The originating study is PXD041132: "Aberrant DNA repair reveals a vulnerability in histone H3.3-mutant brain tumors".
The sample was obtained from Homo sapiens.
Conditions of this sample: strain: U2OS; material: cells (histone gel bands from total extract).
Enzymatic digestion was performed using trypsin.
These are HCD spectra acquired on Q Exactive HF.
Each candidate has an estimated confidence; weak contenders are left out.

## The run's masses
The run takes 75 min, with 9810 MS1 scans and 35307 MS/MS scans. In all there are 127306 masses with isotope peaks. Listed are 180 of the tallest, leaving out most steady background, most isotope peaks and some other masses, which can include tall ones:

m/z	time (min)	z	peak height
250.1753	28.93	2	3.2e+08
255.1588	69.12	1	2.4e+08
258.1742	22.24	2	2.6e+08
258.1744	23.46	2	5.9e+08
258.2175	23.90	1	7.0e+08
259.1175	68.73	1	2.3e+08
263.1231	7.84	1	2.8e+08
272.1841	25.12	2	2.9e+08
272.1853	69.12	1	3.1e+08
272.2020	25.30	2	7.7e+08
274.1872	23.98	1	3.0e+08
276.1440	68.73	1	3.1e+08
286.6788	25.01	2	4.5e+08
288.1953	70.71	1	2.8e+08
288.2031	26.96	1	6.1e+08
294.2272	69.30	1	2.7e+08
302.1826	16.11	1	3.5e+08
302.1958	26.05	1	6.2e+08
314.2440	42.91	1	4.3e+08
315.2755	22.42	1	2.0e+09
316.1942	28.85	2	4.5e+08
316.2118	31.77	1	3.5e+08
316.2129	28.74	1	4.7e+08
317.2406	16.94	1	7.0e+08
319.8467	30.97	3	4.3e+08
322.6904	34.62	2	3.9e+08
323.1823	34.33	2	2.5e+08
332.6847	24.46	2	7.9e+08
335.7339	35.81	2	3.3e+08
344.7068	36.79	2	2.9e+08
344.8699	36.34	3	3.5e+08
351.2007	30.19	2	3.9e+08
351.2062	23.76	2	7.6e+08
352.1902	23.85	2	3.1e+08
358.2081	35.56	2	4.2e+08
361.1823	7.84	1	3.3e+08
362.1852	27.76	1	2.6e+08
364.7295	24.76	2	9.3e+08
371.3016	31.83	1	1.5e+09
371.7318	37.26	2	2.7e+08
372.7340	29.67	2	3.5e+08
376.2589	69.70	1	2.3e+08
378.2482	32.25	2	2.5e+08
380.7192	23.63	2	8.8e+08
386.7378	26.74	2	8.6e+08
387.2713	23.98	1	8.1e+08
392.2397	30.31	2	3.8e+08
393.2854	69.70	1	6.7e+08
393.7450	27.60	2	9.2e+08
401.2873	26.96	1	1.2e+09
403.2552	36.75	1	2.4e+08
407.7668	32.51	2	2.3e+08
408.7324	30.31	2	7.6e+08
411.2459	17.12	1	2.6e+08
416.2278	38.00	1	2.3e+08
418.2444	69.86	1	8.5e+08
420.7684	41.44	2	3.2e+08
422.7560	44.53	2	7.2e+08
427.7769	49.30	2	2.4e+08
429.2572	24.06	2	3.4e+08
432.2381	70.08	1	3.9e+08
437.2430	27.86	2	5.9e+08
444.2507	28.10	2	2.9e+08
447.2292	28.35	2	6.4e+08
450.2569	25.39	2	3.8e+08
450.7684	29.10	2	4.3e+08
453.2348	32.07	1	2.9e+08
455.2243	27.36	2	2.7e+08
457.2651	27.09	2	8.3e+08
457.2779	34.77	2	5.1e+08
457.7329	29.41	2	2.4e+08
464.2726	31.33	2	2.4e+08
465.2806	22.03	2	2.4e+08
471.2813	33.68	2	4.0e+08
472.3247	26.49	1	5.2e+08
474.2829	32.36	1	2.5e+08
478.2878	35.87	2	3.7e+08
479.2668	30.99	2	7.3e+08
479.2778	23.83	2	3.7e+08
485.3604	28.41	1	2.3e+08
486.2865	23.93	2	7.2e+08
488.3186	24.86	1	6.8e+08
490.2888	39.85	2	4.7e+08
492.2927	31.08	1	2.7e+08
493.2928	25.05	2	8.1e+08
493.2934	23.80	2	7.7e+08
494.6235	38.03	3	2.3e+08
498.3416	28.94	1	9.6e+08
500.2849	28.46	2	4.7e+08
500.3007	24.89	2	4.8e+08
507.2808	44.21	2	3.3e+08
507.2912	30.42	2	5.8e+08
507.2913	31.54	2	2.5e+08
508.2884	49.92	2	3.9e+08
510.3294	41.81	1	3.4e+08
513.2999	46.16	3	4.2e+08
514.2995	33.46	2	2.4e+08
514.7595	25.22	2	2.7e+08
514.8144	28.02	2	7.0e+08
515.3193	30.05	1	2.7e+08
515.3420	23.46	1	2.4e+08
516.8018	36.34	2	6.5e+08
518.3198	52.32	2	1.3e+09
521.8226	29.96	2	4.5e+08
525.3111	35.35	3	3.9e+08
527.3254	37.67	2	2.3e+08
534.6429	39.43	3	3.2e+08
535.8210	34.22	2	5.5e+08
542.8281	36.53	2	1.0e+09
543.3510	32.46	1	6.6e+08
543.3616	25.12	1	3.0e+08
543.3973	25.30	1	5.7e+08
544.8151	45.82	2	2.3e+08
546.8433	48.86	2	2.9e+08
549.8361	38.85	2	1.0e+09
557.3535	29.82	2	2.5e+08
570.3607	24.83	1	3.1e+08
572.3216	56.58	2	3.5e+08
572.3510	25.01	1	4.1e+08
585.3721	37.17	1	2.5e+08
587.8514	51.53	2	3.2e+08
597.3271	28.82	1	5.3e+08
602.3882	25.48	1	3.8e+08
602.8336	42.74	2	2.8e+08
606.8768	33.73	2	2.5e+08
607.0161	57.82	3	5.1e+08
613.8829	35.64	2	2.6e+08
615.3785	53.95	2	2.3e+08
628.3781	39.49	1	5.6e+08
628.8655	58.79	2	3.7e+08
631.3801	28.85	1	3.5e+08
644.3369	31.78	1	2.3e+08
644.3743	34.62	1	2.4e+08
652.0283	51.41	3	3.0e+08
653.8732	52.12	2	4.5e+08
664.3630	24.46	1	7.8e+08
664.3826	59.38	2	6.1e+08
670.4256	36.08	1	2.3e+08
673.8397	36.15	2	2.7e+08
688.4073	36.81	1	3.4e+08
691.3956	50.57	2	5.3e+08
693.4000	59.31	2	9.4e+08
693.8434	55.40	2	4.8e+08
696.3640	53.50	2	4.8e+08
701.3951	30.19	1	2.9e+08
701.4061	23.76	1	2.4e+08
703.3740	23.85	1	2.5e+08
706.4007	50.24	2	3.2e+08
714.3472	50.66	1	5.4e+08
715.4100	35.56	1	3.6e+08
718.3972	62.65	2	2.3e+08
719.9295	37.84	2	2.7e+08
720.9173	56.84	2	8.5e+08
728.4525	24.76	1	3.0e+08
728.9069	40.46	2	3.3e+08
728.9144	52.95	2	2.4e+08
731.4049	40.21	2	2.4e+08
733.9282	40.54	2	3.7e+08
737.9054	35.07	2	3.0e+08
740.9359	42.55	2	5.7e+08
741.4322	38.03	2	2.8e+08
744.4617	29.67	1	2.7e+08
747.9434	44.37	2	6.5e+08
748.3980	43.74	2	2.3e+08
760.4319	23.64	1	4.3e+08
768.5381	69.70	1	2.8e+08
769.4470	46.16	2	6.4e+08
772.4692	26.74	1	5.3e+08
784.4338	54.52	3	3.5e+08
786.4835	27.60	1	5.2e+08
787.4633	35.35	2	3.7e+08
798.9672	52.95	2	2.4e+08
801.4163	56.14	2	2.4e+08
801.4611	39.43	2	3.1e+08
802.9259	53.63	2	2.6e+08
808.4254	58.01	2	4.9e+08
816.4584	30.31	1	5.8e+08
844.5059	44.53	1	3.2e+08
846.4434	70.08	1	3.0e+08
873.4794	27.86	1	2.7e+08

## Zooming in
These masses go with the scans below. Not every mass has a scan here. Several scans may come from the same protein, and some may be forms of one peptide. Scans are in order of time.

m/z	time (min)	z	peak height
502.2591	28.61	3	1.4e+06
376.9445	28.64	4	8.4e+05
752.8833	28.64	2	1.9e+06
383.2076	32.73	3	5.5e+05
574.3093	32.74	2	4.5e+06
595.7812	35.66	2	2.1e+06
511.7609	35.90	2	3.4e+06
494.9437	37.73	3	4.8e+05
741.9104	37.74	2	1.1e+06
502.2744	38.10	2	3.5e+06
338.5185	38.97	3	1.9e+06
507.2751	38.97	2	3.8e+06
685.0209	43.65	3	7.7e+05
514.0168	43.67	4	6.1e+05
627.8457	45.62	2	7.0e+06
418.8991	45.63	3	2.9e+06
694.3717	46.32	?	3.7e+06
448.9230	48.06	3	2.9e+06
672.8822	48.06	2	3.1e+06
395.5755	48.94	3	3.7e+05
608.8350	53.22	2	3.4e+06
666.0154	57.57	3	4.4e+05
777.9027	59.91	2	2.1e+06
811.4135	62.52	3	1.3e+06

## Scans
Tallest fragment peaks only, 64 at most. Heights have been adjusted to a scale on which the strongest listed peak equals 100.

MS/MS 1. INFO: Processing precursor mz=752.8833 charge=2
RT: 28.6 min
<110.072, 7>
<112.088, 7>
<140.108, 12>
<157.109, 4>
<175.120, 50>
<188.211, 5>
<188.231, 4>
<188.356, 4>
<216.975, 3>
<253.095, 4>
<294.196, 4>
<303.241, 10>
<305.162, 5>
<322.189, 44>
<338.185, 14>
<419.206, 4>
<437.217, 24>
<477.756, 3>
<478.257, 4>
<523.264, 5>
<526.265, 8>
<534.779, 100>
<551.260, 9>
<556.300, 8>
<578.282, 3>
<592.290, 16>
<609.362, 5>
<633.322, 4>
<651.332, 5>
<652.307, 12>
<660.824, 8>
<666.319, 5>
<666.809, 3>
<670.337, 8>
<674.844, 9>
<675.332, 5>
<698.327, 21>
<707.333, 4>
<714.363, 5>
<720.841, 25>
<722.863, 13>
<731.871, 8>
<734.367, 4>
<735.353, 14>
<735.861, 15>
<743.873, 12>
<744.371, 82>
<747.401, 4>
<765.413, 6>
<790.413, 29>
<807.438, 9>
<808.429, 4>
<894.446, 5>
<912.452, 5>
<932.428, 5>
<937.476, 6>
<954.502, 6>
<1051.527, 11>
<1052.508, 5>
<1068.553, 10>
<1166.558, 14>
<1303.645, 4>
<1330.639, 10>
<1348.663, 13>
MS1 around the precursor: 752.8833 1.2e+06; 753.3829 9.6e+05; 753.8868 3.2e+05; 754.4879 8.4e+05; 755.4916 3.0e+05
Explained peaks:
  110.07 immonium H
  112.09 immonium R-NH3
  157.11 y1-H2O
  175.12 y1
  253.10 int HD
  294.20 a2
  305.16 b2-NH3
  322.19 b2
  419.21 b3-H2O
  437.22 b3
  477.76 y7 2+
  478.26 y7 2+ isotope
  523.26 a4
  526.27 y8-NH3 2+
  534.78 y8 2+
  551.26 b4
  556.30 y4-NH3
  592.29 y9 2+
  633.32 int PHNQR
  652.31 y10-NH3 2+
  660.82 y10 2+
  670.34 a5
  698.33 b5
  743.87 precursor-H2O 2+
  744.37 precursor-NH3 2+
  790.41 y6-NH3
  807.44 y6
  937.48 y7-NH3
  954.50 y7
  1051.53 y8-NH3
  1068.55 y8
  1166.56 y9-NH3
  1330.64 b10
Likeliest peptide: K[Propionyl]HDNFPHNQRR
Reliability: 0.90
Other possibilities: none found

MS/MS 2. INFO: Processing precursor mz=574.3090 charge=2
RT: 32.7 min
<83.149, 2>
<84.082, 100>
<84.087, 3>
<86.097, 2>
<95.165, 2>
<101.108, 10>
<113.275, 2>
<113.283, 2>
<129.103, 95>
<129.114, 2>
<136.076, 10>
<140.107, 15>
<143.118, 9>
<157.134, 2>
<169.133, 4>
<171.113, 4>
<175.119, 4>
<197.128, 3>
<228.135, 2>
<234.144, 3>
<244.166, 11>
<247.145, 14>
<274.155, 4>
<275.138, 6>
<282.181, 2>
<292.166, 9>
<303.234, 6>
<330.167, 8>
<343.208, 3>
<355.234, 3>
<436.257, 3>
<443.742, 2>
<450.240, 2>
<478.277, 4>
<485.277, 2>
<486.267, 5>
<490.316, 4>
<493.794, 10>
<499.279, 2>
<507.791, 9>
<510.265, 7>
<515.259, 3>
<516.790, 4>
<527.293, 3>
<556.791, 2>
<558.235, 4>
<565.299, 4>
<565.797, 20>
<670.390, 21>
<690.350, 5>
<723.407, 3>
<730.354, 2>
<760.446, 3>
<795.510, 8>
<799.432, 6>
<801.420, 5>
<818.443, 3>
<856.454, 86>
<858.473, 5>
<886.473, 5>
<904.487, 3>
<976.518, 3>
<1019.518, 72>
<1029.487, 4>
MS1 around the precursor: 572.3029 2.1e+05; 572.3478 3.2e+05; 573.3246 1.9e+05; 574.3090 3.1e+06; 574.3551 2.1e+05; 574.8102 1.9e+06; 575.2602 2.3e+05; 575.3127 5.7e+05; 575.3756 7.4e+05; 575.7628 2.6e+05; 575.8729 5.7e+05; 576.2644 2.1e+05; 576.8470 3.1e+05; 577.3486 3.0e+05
Explained peaks:
  84.08 immonium K-NH3
  101.11 a1
  129.11 immonium R
  136.08 immonium Y
  169.13 int PV-CO
  197.13 int PV
  274.16 b2-H2O
  275.14 b2-NH3
  292.17 b2
  330.17 y3
  486.27 y4
  499.28 b8-NH3 2+
  507.79 b8 2+
  510.27 y8 2+
  527.29 int GEK[Propionyl]R
  565.30 precursor-H2O 2+
  565.80 precursor-NH3 2+
  670.39 y5
  799.43 y6
  801.42 b6-NH3
  856.45 y7
  1019.52 y8
Likeliest peptide: KYGEK[Propionyl]RPVD
Reliability: 0.90
Other possibilities: none found

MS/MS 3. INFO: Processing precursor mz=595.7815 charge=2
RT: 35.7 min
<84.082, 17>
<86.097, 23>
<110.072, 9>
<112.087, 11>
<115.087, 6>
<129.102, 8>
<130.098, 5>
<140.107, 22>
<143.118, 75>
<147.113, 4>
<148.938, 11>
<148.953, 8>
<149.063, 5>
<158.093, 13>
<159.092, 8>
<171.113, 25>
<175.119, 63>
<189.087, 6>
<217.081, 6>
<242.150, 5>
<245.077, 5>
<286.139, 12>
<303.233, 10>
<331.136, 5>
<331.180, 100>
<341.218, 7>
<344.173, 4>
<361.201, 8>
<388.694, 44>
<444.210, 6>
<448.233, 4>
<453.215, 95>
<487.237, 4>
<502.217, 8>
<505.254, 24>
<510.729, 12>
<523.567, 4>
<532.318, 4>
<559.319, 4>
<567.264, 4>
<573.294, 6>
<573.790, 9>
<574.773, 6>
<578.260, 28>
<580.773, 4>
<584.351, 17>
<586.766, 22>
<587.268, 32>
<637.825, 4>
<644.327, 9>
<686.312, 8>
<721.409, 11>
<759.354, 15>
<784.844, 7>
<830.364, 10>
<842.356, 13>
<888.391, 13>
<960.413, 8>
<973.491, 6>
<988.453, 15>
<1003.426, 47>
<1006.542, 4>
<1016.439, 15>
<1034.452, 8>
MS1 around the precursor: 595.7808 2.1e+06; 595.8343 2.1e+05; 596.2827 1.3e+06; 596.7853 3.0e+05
Explained peaks:
  86.10 immonium L/I
  112.09 immonium R-NH3
  143.12 a2
  158.09 y1-NH3
  159.09 immonium W
  171.11 b2
  175.12 y1
  217.08 int DE-CO
  245.08 int DE
  286.14 b3
  331.18 y5 2+
  344.17 y2-NH3
  361.20 y2
  388.69 y6 2+
  444.21 y7-H2O 2+
  448.23 y3
  453.22 y7 2+
  487.24 y4-H2O
  502.22 y8-NH3 2+
  505.25 y4
  510.73 y8 2+
  587.27 precursor-NH3 2+
  644.33 y5-NH3
  686.31 b6
  759.35 y6-NH3
  830.36 b8
  888.39 y7-NH3
  988.45 a9
  1003.43 y8-NH3
  1016.44 b9
Likeliest peptide: GLDEDRGSWR
Reliability: 0.99
Other possibilities: none found

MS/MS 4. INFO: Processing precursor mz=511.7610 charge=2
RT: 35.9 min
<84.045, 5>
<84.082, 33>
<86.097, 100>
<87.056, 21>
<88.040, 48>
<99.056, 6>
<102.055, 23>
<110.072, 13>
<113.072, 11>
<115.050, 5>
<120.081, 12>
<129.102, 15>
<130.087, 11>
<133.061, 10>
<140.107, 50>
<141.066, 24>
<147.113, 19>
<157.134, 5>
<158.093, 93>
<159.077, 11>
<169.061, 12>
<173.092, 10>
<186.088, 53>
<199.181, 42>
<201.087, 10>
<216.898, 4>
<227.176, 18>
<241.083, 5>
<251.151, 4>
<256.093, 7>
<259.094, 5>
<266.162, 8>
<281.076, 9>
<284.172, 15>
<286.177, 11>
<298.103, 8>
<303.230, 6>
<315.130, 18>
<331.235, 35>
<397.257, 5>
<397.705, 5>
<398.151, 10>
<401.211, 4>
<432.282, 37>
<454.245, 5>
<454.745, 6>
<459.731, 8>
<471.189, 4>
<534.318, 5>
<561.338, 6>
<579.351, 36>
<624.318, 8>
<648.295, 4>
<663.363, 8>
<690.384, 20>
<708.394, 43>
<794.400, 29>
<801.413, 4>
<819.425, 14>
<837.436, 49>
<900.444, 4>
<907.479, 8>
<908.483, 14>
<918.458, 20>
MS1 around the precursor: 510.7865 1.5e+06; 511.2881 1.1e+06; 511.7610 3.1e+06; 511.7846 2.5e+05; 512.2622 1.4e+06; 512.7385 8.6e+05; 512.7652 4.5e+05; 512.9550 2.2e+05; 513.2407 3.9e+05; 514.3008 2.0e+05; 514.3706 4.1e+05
Explained peaks:
  84.05 immonium E-H2O
  84.08 immonium K-NH3
  87.06 a1
  102.06 immonium E
  120.08 immonium F
  129.10 y1-H2O
  130.09 y1-NH3
  147.11 y1
  158.09 a2
  169.06 b2-NH3
  173.09 int AE-CO
  186.09 b2
  201.09 int AE
  241.08 int EE-H2O
  259.09 int EE
  286.18 int TK[Propionyl]
  298.10 b3-NH3
  315.13 b3
  331.24 y2
  432.28 y3
  454.75 y7 2+
  561.34 y4-H2O
  579.35 y4
  690.38 y5-H2O
  708.39 y5
  819.43 y6-H2O
  837.44 y6
Likeliest peptide: NAEEFTK[Propionyl]K
Reliability: 0.90
Other possibilities: none found

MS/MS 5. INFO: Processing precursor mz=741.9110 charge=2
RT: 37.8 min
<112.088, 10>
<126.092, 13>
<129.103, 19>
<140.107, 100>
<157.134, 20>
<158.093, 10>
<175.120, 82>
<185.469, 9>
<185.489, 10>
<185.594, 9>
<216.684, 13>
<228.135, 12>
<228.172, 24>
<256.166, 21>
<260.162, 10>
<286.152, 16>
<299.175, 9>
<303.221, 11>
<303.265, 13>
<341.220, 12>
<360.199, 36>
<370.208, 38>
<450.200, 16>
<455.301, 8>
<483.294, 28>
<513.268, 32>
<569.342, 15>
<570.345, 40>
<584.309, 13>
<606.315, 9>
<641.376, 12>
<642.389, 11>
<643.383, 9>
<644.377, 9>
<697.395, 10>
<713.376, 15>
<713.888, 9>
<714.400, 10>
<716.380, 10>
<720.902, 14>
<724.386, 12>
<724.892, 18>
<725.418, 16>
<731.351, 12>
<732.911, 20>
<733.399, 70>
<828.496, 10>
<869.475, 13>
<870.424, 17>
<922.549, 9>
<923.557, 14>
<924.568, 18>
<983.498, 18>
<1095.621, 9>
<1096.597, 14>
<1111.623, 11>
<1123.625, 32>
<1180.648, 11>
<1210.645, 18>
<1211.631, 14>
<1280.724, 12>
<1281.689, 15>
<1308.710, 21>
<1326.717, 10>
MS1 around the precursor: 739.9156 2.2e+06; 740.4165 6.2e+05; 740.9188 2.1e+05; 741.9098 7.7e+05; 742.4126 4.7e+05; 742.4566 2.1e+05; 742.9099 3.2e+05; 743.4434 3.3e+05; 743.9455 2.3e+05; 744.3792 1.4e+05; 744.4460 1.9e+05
Explained peaks:
  112.09 immonium R-NH3
  157.13 a1
  158.09 y1-NH3
  175.12 y1
  228.14 int NL
  228.17 a2
  256.17 b2
  286.15 y2-NH3
  299.18 int ANL
  341.22 int NLL
  360.20 y3
  370.21 b3
  455.30 a4
  483.29 b4
  731.35 y6
  732.91 precursor-H2O 2+
  733.40 precursor-NH3 2+
  870.42 y7-NH3
  983.50 y8-NH3
  1096.60 y9-NH3
  1123.63 b9
  1180.65 b10
  1210.65 y10-NH3
  1308.71 b11
Likeliest peptide: K[Propionyl]ANLLRQNEGQR
Reliability: 0.90
Other possibilities: none found

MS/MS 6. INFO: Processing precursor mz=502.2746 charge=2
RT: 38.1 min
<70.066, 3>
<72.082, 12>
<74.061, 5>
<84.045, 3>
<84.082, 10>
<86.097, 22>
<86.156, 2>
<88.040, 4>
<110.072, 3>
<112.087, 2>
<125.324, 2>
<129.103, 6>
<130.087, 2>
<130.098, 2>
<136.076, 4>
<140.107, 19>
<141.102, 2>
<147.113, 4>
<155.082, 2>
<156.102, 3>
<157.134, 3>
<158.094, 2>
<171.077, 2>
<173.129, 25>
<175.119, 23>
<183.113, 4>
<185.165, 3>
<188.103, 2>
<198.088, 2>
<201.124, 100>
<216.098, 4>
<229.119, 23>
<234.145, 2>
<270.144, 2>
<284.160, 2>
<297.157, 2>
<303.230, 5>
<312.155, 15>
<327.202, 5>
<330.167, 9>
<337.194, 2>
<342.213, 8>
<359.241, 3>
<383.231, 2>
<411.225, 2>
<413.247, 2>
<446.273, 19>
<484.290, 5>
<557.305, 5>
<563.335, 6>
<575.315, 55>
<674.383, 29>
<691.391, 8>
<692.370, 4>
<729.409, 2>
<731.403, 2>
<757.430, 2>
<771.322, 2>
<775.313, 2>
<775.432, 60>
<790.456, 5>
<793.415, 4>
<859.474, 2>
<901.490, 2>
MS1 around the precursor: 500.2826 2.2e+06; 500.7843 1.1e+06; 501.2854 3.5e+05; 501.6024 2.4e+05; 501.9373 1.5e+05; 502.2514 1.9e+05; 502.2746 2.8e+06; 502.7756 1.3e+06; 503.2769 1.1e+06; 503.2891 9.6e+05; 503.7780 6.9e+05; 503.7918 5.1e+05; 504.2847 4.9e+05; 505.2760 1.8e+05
Explained peaks:
  72.08 immonium V
  74.06 immonium T
  84.05 immonium E-H2O
  86.10 immonium L/I
  88.04 a1
  112.09 immonium R-NH3
  158.09 y1-NH3
  175.12 y1
  201.12 a2
  229.12 b2
  312.16 b3-H2O
  330.17 b3
  342.21 y2-NH3
  359.24 y2
  411.23 b4-H2O
  446.27 y3
  557.31 y4-H2O
  575.32 y4
  674.38 y5
  775.43 y6
Likeliest peptide: DITVESK[Propionyl]R
Reliability: 0.90
Other possibilities: none found

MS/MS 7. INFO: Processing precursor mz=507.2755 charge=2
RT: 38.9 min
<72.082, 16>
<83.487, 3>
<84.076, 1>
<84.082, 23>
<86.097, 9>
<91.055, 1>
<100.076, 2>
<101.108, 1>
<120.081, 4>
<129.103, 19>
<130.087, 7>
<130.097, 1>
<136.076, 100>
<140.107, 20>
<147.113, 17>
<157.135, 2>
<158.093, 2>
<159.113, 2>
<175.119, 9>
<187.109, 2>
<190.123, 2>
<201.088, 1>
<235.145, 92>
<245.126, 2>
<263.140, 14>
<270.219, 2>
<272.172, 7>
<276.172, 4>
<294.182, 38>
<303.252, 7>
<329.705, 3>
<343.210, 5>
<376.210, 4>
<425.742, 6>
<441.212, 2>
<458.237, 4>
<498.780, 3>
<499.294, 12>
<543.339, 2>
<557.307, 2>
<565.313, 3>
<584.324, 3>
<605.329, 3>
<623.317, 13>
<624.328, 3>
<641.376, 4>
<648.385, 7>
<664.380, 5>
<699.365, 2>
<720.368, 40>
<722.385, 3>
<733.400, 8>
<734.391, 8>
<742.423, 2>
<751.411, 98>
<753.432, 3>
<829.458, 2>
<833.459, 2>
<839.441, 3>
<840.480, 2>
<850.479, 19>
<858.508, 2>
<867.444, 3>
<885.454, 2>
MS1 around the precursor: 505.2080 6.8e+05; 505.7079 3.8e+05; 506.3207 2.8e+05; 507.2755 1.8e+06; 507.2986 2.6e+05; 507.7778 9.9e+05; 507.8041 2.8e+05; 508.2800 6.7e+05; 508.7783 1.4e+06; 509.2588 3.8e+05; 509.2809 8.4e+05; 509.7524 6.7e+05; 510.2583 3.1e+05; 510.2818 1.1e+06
Explained peaks:
  72.08 immonium V
  84.08 immonium K-NH3
  101.11 immonium K
  120.08 immonium F
  129.10 y1-H2O
  130.09 y1-NH3
  136.08 immonium Y
  147.11 y1
  159.11 int VS-CO
  187.11 int VS
  235.15 a2
  245.13 b2-H2O
  263.14 b2
  276.17 y2-H2O
  294.18 y2
  343.21 int SVR
  376.21 y6 2+
  425.74 y7 2+
  458.24 int SVRD
  565.31 y4
  664.38 y5
  720.37 b6
  733.40 y6-H2O
  734.39 y6-NH3
  751.41 y6
  833.46 y7-NH3
  839.44 a7
  850.48 y7
  867.44 b7
Likeliest peptide: YVSVRDFK
Reliability: 0.99
Other possibilities: none found

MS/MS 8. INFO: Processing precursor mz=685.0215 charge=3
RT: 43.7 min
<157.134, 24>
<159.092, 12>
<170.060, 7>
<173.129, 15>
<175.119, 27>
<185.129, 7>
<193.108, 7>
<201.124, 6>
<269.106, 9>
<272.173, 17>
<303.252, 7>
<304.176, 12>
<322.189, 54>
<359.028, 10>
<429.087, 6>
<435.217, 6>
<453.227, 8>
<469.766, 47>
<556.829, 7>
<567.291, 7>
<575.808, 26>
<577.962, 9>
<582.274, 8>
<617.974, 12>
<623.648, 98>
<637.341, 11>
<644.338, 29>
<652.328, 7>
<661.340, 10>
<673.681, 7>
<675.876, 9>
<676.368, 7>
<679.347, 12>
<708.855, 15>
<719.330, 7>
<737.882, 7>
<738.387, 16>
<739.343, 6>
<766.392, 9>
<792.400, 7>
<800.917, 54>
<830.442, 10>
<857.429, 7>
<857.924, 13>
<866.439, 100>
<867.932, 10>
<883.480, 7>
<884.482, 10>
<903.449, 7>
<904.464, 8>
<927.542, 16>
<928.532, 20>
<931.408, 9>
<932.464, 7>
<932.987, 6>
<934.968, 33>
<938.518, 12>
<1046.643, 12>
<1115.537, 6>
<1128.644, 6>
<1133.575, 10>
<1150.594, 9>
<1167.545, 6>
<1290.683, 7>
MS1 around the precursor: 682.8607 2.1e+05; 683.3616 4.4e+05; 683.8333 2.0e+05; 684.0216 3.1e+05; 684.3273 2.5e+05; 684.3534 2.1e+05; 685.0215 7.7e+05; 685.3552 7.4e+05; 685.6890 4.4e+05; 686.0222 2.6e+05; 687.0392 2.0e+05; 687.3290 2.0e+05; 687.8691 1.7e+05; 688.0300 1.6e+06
Explained peaks:
  157.13 a2
  175.12 y1
  185.13 b2
  269.11 int HM
  272.17 y2
  304.18 b3-H2O
  322.19 b3
  435.22 b4-H2O
  453.23 b4
  469.77 y6 2+
  567.29 y8-NH3 2+
  575.81 y8 2+
  577.96 y12 3+
  582.27 int HMK[Propionyl]E
  623.65 y13 3+
  637.34 b5
  644.34 y9 2+
  661.34 y14 3+
  679.35 precursor-NH3 3+
  708.86 y10 2+
  766.39 b6
  792.40 y11-NH3 2+
  800.92 y11 2+
  857.43 y12-H2O 2+
  857.92 y12-NH3 2+
  866.44 y12 2+
  903.45 b7
  934.97 y13 2+
  938.52 y6
  1115.54 b9
  1133.58 y8-NH3
  1150.59 y8
Likeliest peptide: ALHMK[Propionyl]EHPDYK[Propionyl]YRPR
Reliability: 0.90
Other possibilities: none found

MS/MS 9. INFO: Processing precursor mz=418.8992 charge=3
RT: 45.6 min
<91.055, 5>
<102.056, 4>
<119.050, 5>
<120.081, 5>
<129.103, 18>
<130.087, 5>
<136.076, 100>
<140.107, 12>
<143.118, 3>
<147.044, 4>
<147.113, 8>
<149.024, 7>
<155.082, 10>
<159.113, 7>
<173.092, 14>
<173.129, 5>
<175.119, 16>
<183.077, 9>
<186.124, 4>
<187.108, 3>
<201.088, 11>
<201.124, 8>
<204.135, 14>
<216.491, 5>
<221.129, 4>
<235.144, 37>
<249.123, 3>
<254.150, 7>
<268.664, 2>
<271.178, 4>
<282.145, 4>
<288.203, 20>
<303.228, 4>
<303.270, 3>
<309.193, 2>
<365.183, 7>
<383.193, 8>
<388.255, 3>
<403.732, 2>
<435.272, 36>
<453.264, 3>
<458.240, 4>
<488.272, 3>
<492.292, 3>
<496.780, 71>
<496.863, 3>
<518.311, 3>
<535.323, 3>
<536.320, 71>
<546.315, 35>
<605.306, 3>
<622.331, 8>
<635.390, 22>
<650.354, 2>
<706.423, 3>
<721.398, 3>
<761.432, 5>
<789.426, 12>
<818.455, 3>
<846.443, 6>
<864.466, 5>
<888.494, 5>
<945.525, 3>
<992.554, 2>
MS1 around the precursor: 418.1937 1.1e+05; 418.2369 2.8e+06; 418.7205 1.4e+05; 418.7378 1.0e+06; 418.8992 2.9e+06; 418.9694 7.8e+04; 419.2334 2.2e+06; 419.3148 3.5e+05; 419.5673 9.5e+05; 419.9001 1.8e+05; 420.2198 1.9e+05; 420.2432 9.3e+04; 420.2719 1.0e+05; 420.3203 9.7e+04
Relative to scan 7, this peptide measures about 241.14 Da heavier. Shared peaks include that scan's y1. Moved by the same mass, divided by the ion's charge: scan 7's y2 to 535.32 (y4 here), y6 to 992.55 (y8 here), y6 2+ to 496.78 (y8 2+ here), y7 2+ to 546.32 (y9 2+ here).
Explained peaks:
  120.08 immonium F
  129.10 y1-H2O
  130.09 y1-NH3
  136.08 immonium Y
  147.11 y1
  186.12 y2-H2O
  187.11 y2-NH3
  204.14 y2
  235.14 a2
  388.26 y3
  403.73 y6 2+
  453.26 y7 2+
  458.24 int SVRD
  488.27 y8-NH3 2+
  496.78 y8 2+
  535.32 y4
  546.32 y9 2+
  650.35 y5
  789.43 y6-NH3
  888.49 y7-NH3
  992.55 y8
Likeliest peptide: YVSVRDFK[Propionyl]GK
Reliability: 0.90
Other possibilities: none found

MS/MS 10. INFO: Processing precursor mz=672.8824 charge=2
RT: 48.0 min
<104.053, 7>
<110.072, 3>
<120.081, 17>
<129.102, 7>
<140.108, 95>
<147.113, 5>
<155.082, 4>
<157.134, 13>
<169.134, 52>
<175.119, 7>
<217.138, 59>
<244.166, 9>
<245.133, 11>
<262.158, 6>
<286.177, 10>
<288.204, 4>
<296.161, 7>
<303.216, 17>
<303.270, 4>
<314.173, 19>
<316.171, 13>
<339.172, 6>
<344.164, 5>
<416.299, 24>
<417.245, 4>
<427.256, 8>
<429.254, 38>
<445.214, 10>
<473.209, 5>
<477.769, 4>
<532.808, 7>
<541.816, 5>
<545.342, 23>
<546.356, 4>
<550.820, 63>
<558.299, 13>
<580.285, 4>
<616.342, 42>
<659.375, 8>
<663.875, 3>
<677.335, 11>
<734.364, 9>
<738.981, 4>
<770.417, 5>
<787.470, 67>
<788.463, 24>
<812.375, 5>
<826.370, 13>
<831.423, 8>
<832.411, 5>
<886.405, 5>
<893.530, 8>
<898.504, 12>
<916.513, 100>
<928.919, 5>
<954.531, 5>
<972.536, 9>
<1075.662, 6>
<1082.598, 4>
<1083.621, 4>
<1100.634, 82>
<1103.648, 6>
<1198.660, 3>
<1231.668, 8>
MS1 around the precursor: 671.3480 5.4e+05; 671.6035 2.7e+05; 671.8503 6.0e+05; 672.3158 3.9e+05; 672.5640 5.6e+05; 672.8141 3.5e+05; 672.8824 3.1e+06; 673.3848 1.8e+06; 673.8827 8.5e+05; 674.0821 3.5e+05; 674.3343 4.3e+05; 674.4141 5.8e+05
Explained peaks:
  104.05 immonium M
  129.10 y1-H2O
  147.11 y1
  217.14 a2
  245.13 b2
  286.18 int K[Propionyl]E-CO
  296.16 int K[Propionyl]E-H2O
  303.22 y2
  314.17 int K[Propionyl]E
  316.17 int MK[Propionyl]
  416.30 y3
  427.26 int K[Propionyl]EL
  429.25 b3
  445.21 int MK[Propionyl]E
  541.82 y8-H2O 2+
  545.34 y4
  550.82 y8 2+
  558.30 b4
  616.34 y9 2+
  663.88 precursor-H2O 2+
  787.47 y6
  898.50 y7-H2O
  916.51 y7
  1100.63 y8
  1198.66 b9
  1231.67 y9
Likeliest peptide: LMK[Propionyl]ELEEIRK
Reliability: 0.90
Other possibilities: none found

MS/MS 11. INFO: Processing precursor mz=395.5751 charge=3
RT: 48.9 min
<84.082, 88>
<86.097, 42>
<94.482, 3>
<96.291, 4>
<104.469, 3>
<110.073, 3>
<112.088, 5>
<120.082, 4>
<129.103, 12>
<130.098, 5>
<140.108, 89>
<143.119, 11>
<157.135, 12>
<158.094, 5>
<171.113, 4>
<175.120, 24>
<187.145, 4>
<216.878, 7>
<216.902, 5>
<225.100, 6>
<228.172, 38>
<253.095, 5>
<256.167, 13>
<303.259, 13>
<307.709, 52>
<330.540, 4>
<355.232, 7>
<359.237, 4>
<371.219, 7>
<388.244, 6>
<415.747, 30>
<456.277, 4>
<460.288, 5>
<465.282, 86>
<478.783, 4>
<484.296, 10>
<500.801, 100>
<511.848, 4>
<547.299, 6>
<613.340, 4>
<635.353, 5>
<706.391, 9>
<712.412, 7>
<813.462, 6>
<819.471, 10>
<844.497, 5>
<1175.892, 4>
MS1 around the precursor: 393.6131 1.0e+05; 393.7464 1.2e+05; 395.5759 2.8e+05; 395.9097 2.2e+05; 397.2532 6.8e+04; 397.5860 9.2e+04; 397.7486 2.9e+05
Explained peaks:
  86.10 immonium L/I
  112.09 immonium R-NH3
  143.12 int AV-CO
  157.14 a1
  158.09 y1-NH3
  171.11 int AV
  175.12 y1
  228.17 a2
  256.17 b2
  307.71 y5 2+
  355.23 b3
  371.22 y3-NH3
  388.24 y3
  415.75 y7 2+
  465.28 y8 2+
  484.30 y4-NH3
  500.80 y9 2+
  712.41 y6-NH3
  813.46 y7-NH3
Likeliest peptide: K[Propionyl]AVTDLLGRR
Reliability: 0.85
Other possibilities: something unlisted (0.15)

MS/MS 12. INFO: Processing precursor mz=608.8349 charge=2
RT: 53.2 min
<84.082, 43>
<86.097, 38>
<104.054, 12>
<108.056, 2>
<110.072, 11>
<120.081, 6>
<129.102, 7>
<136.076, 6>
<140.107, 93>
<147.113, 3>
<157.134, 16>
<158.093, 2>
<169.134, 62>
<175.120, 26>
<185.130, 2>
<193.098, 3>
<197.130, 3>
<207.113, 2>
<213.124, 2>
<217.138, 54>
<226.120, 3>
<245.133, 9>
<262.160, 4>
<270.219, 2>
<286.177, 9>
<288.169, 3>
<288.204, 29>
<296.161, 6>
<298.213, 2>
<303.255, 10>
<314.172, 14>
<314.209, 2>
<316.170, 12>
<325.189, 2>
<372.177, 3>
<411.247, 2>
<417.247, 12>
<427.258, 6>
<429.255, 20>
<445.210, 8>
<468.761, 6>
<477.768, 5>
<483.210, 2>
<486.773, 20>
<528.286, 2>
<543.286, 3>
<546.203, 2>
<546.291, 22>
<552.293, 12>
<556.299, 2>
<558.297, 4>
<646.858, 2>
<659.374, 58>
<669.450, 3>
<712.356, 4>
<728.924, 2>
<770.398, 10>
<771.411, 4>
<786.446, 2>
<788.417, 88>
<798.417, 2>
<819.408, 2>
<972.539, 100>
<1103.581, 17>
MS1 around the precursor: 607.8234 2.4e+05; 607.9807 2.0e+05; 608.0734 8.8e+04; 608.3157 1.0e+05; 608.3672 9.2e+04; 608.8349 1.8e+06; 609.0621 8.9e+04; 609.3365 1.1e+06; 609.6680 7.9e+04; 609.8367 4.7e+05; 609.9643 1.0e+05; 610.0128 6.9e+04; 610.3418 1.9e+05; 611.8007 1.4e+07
Relative to scan 10, the neutral mass is about 128.10 Da lighter. The peaks in common include scan 10's b2, b3 and b4. Moved by the same mass: scan 10's y2 to 175.12 (y1 here), y3 to 288.20 (y2 here), y4 to 417.25 (y3 here), y6 to 659.37 (y5 here), y7 to 788.42 (y6 here).
Explained peaks:
  86.10 immonium L/I
  104.05 immonium M
  158.09 y1-NH3
  175.12 y1
  217.14 a2
  245.13 b2
  286.18 int K[Propionyl]E-CO
  288.20 y2
  296.16 int K[Propionyl]E-H2O
  314.17 int K[Propionyl]E
  316.17 int MK[Propionyl]
  372.18 int ELE
  411.25 b3-H2O
  417.25 y3
  427.26 int K[Propionyl]EL
  429.26 b3
  445.21 int MK[Propionyl]E
  477.77 y7-H2O 2+
  486.77 y7 2+
  543.29 y8-H2O 2+
  546.29 y4
  552.29 y8 2+
  556.30 int K[Propionyl]ELE
  558.30 b4
  659.37 y5
  788.42 y6
  972.54 y7
  1103.58 y8
Likeliest peptide: LMK[Propionyl]ELEEIR
Reliability: 0.90
Other possibilities: none found

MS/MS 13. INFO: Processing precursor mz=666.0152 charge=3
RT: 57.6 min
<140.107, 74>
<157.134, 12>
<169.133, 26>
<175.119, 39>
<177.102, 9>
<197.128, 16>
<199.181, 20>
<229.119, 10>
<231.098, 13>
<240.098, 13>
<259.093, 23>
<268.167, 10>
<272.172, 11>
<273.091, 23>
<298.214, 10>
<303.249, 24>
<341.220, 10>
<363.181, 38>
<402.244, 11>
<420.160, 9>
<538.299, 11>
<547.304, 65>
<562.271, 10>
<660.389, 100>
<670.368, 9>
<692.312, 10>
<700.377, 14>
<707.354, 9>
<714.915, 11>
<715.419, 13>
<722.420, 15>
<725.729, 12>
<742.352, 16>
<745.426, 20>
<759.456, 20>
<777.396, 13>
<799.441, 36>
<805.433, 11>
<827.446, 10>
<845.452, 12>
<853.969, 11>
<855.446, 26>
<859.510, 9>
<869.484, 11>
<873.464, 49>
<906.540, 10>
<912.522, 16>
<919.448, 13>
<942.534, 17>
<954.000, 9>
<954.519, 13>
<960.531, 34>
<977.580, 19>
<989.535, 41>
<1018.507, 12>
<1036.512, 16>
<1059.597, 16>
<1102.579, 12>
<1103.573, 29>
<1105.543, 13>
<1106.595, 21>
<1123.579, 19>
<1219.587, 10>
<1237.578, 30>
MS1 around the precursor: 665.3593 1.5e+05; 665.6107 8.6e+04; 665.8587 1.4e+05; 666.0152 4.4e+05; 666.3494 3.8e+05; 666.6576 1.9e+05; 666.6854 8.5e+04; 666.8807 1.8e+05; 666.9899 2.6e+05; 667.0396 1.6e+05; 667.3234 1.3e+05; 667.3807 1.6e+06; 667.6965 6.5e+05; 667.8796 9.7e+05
Explained peaks:
  175.12 y1
  231.10 a2
  259.09 b2
  298.21 int IK[Propionyl]
  363.18 y3
  547.30 y4
  660.39 y5
  742.35 b6-H2O
  759.46 y6
  855.45 b7-H2O
  869.48 y14 2+
  960.53 y8
  1018.51 b8-H2O
  1036.51 b8
  1105.54 b9-H2O
  1219.59 b10-H2O
  1237.58 b10
Likeliest peptide: EEFRPTIYSNVIK[Propionyl]GMR
Reliability: 0.90
Other possibilities: none found

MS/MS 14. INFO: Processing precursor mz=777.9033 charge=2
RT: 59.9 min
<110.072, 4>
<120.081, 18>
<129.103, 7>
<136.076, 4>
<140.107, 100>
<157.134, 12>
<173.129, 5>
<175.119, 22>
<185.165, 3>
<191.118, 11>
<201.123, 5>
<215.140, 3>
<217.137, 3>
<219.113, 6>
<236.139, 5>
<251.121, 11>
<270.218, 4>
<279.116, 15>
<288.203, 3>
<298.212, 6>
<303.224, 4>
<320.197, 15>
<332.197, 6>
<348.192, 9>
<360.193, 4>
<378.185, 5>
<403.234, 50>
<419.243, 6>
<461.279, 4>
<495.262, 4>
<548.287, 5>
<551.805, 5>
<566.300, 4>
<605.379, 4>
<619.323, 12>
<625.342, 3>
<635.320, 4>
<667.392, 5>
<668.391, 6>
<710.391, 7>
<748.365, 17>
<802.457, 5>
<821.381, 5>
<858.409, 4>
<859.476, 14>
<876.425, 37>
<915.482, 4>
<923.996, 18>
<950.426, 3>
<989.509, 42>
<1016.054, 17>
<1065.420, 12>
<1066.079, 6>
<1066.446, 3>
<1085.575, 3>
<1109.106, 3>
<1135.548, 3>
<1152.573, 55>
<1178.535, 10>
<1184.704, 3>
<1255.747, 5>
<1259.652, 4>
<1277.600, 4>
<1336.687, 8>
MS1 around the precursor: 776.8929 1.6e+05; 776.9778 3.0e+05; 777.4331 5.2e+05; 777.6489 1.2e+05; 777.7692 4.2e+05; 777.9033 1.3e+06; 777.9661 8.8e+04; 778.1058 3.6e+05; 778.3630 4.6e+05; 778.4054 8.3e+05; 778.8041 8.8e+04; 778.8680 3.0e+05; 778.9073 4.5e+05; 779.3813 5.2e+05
Explained peaks:
  120.08 immonium F
  136.08 immonium Y
  175.12 y1
  191.12 a2
  219.11 b2
  288.20 y2
  320.20 int K[Propionyl]Y-CO
  332.20 int FK[Propionyl]
  348.19 int K[Propionyl]Y
  403.23 b3
  419.24 y3
  461.28 int K[Propionyl]YI
  495.26 y8 2+
  548.29 y4
  566.30 b4
  619.32 y5
  748.37 y6
  858.41 y7-H2O
  876.43 y7
  989.51 y8
  1135.55 y9-NH3
  1152.57 y9
  1336.69 y10
Likeliest peptide: AFK[Propionyl]YIQEAEMLR
Reliability: 0.90
Other possibilities: none found

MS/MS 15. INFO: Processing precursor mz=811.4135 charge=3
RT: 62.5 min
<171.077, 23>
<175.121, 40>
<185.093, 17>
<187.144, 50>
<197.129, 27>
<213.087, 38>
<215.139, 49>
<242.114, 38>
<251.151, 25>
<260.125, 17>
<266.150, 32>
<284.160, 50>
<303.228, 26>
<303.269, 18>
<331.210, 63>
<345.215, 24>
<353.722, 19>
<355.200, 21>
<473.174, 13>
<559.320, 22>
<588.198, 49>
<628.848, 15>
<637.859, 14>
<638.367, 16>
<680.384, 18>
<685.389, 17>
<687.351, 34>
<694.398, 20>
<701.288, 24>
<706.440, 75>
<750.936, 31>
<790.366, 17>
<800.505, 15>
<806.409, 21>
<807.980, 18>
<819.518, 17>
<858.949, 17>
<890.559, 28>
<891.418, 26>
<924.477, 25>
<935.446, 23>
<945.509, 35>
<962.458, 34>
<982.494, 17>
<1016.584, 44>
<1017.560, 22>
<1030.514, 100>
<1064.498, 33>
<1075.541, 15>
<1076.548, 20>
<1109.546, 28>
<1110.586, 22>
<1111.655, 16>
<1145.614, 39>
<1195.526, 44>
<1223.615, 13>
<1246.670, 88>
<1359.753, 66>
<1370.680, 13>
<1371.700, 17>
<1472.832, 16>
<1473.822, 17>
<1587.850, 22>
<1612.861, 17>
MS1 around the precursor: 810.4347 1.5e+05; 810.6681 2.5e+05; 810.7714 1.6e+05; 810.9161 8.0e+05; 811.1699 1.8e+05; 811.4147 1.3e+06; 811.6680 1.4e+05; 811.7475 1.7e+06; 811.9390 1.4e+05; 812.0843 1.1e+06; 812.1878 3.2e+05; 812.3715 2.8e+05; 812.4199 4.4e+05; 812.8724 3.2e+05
Explained peaks:
  175.12 y1
  185.09 int PD-CO
  187.14 a2
  197.13 b2-H2O
  213.09 int PD
  215.14 b2
  242.11 int TSA-H2O
  260.13 int TSA
  284.16 b3-H2O
  331.21 y3
  355.20 b4-H2O
  473.17 int PDME
  559.32 y5
  588.20 int PDMED
  680.38 y12 2+
  800.51 y7
  858.95 y15 2+
  924.48 y16 2+
  1016.58 y9
  1030.51 y18 2+
  1109.55 y20 2+
  1145.61 y10
  1246.67 y11
  1359.75 y12
  1472.83 y13
  1587.85 y14
Likeliest peptide: ITSAPDMEDILTESEIKLDGVR
Reliability: 0.99
Other possibilities: none found

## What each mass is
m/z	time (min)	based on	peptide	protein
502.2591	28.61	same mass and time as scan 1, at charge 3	K[Propionyl]HDNFPHNQRR	TSNAX
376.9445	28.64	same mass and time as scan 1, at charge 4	K[Propionyl]HDNFPHNQRR	TSNAX
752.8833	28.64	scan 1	K[Propionyl]HDNFPHNQRR	TSNAX
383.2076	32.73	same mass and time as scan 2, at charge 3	KYGEK[Propionyl]RPVD	UBE2L3 (or a close relative)
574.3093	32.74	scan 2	KYGEK[Propionyl]RPVD	UBE2L3 (or a close relative)
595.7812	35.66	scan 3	GLDEDRGSWR	EIF3A
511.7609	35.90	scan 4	NAEEFTK[Propionyl]K	UBE2L3 (or a close relative)
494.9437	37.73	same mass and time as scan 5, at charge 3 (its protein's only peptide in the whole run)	K[Propionyl]ANLLRQNEGQR	FYTTD1 (rests on one peptide)
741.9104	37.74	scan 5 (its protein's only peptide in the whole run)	K[Propionyl]ANLLRQNEGQR	FYTTD1 (rests on one peptide)
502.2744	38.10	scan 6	DITVESK[Propionyl]R	TSNAX
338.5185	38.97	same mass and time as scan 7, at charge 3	YVSVRDFK	SUB1
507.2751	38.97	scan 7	YVSVRDFK	SUB1
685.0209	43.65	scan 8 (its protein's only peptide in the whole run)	ALHMK[Propionyl]EHPDYK[Propionyl]YRPR	SOX1 (or a close relative) (rests on one peptide)
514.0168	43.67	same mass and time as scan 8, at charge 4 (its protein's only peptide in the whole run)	ALHMK[Propionyl]EHPDYK[Propionyl]YRPR	SOX1 (or a close relative) (rests on one peptide)
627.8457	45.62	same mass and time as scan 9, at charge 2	YVSVRDFK[Propionyl]GK	SUB1
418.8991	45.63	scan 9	YVSVRDFK[Propionyl]GK	SUB1
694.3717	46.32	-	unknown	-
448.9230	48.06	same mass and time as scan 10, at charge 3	LMK[Propionyl]ELEEIRK	UBE2L3 (or a close relative)
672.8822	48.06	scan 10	LMK[Propionyl]ELEEIRK	UBE2L3 (or a close relative)
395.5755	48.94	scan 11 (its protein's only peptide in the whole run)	K[Propionyl]AVTDLLGRR	WASL (rests on one peptide)
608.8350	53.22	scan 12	LMK[Propionyl]ELEEIR	UBE2L3 (or a close relative)
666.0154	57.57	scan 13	EEFRPTIYSNVIK[Propionyl]GMR	GNA13
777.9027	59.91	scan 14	AFK[Propionyl]YIQEAEMLR	CSTF1
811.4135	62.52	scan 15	ITSAPDMEDILTESEIKLDGVR	TSNAX

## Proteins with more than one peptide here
- Scans 1, 6 and 15: 3 peptides of Translin-associated protein X (TSNAX, Q99598). These scans cover residues 14-24, 62-69 and 77-98 of its 290 residues.
- Scans 2, 4, 10 and 12: 4 peptides of Ubiquitin-conjugating enzyme E2 L3 (UBE2L3, P68036). These scans cover residues 7-16 and 139-154 of its 154 residues. Each could also come from a close relative.
- Scans 7 and 9: 2 peptides of Activated RNA polymerase II transcriptional coactivator p15 (SUB1, P53999). These scans cover residues 71-80 of its 127 residues.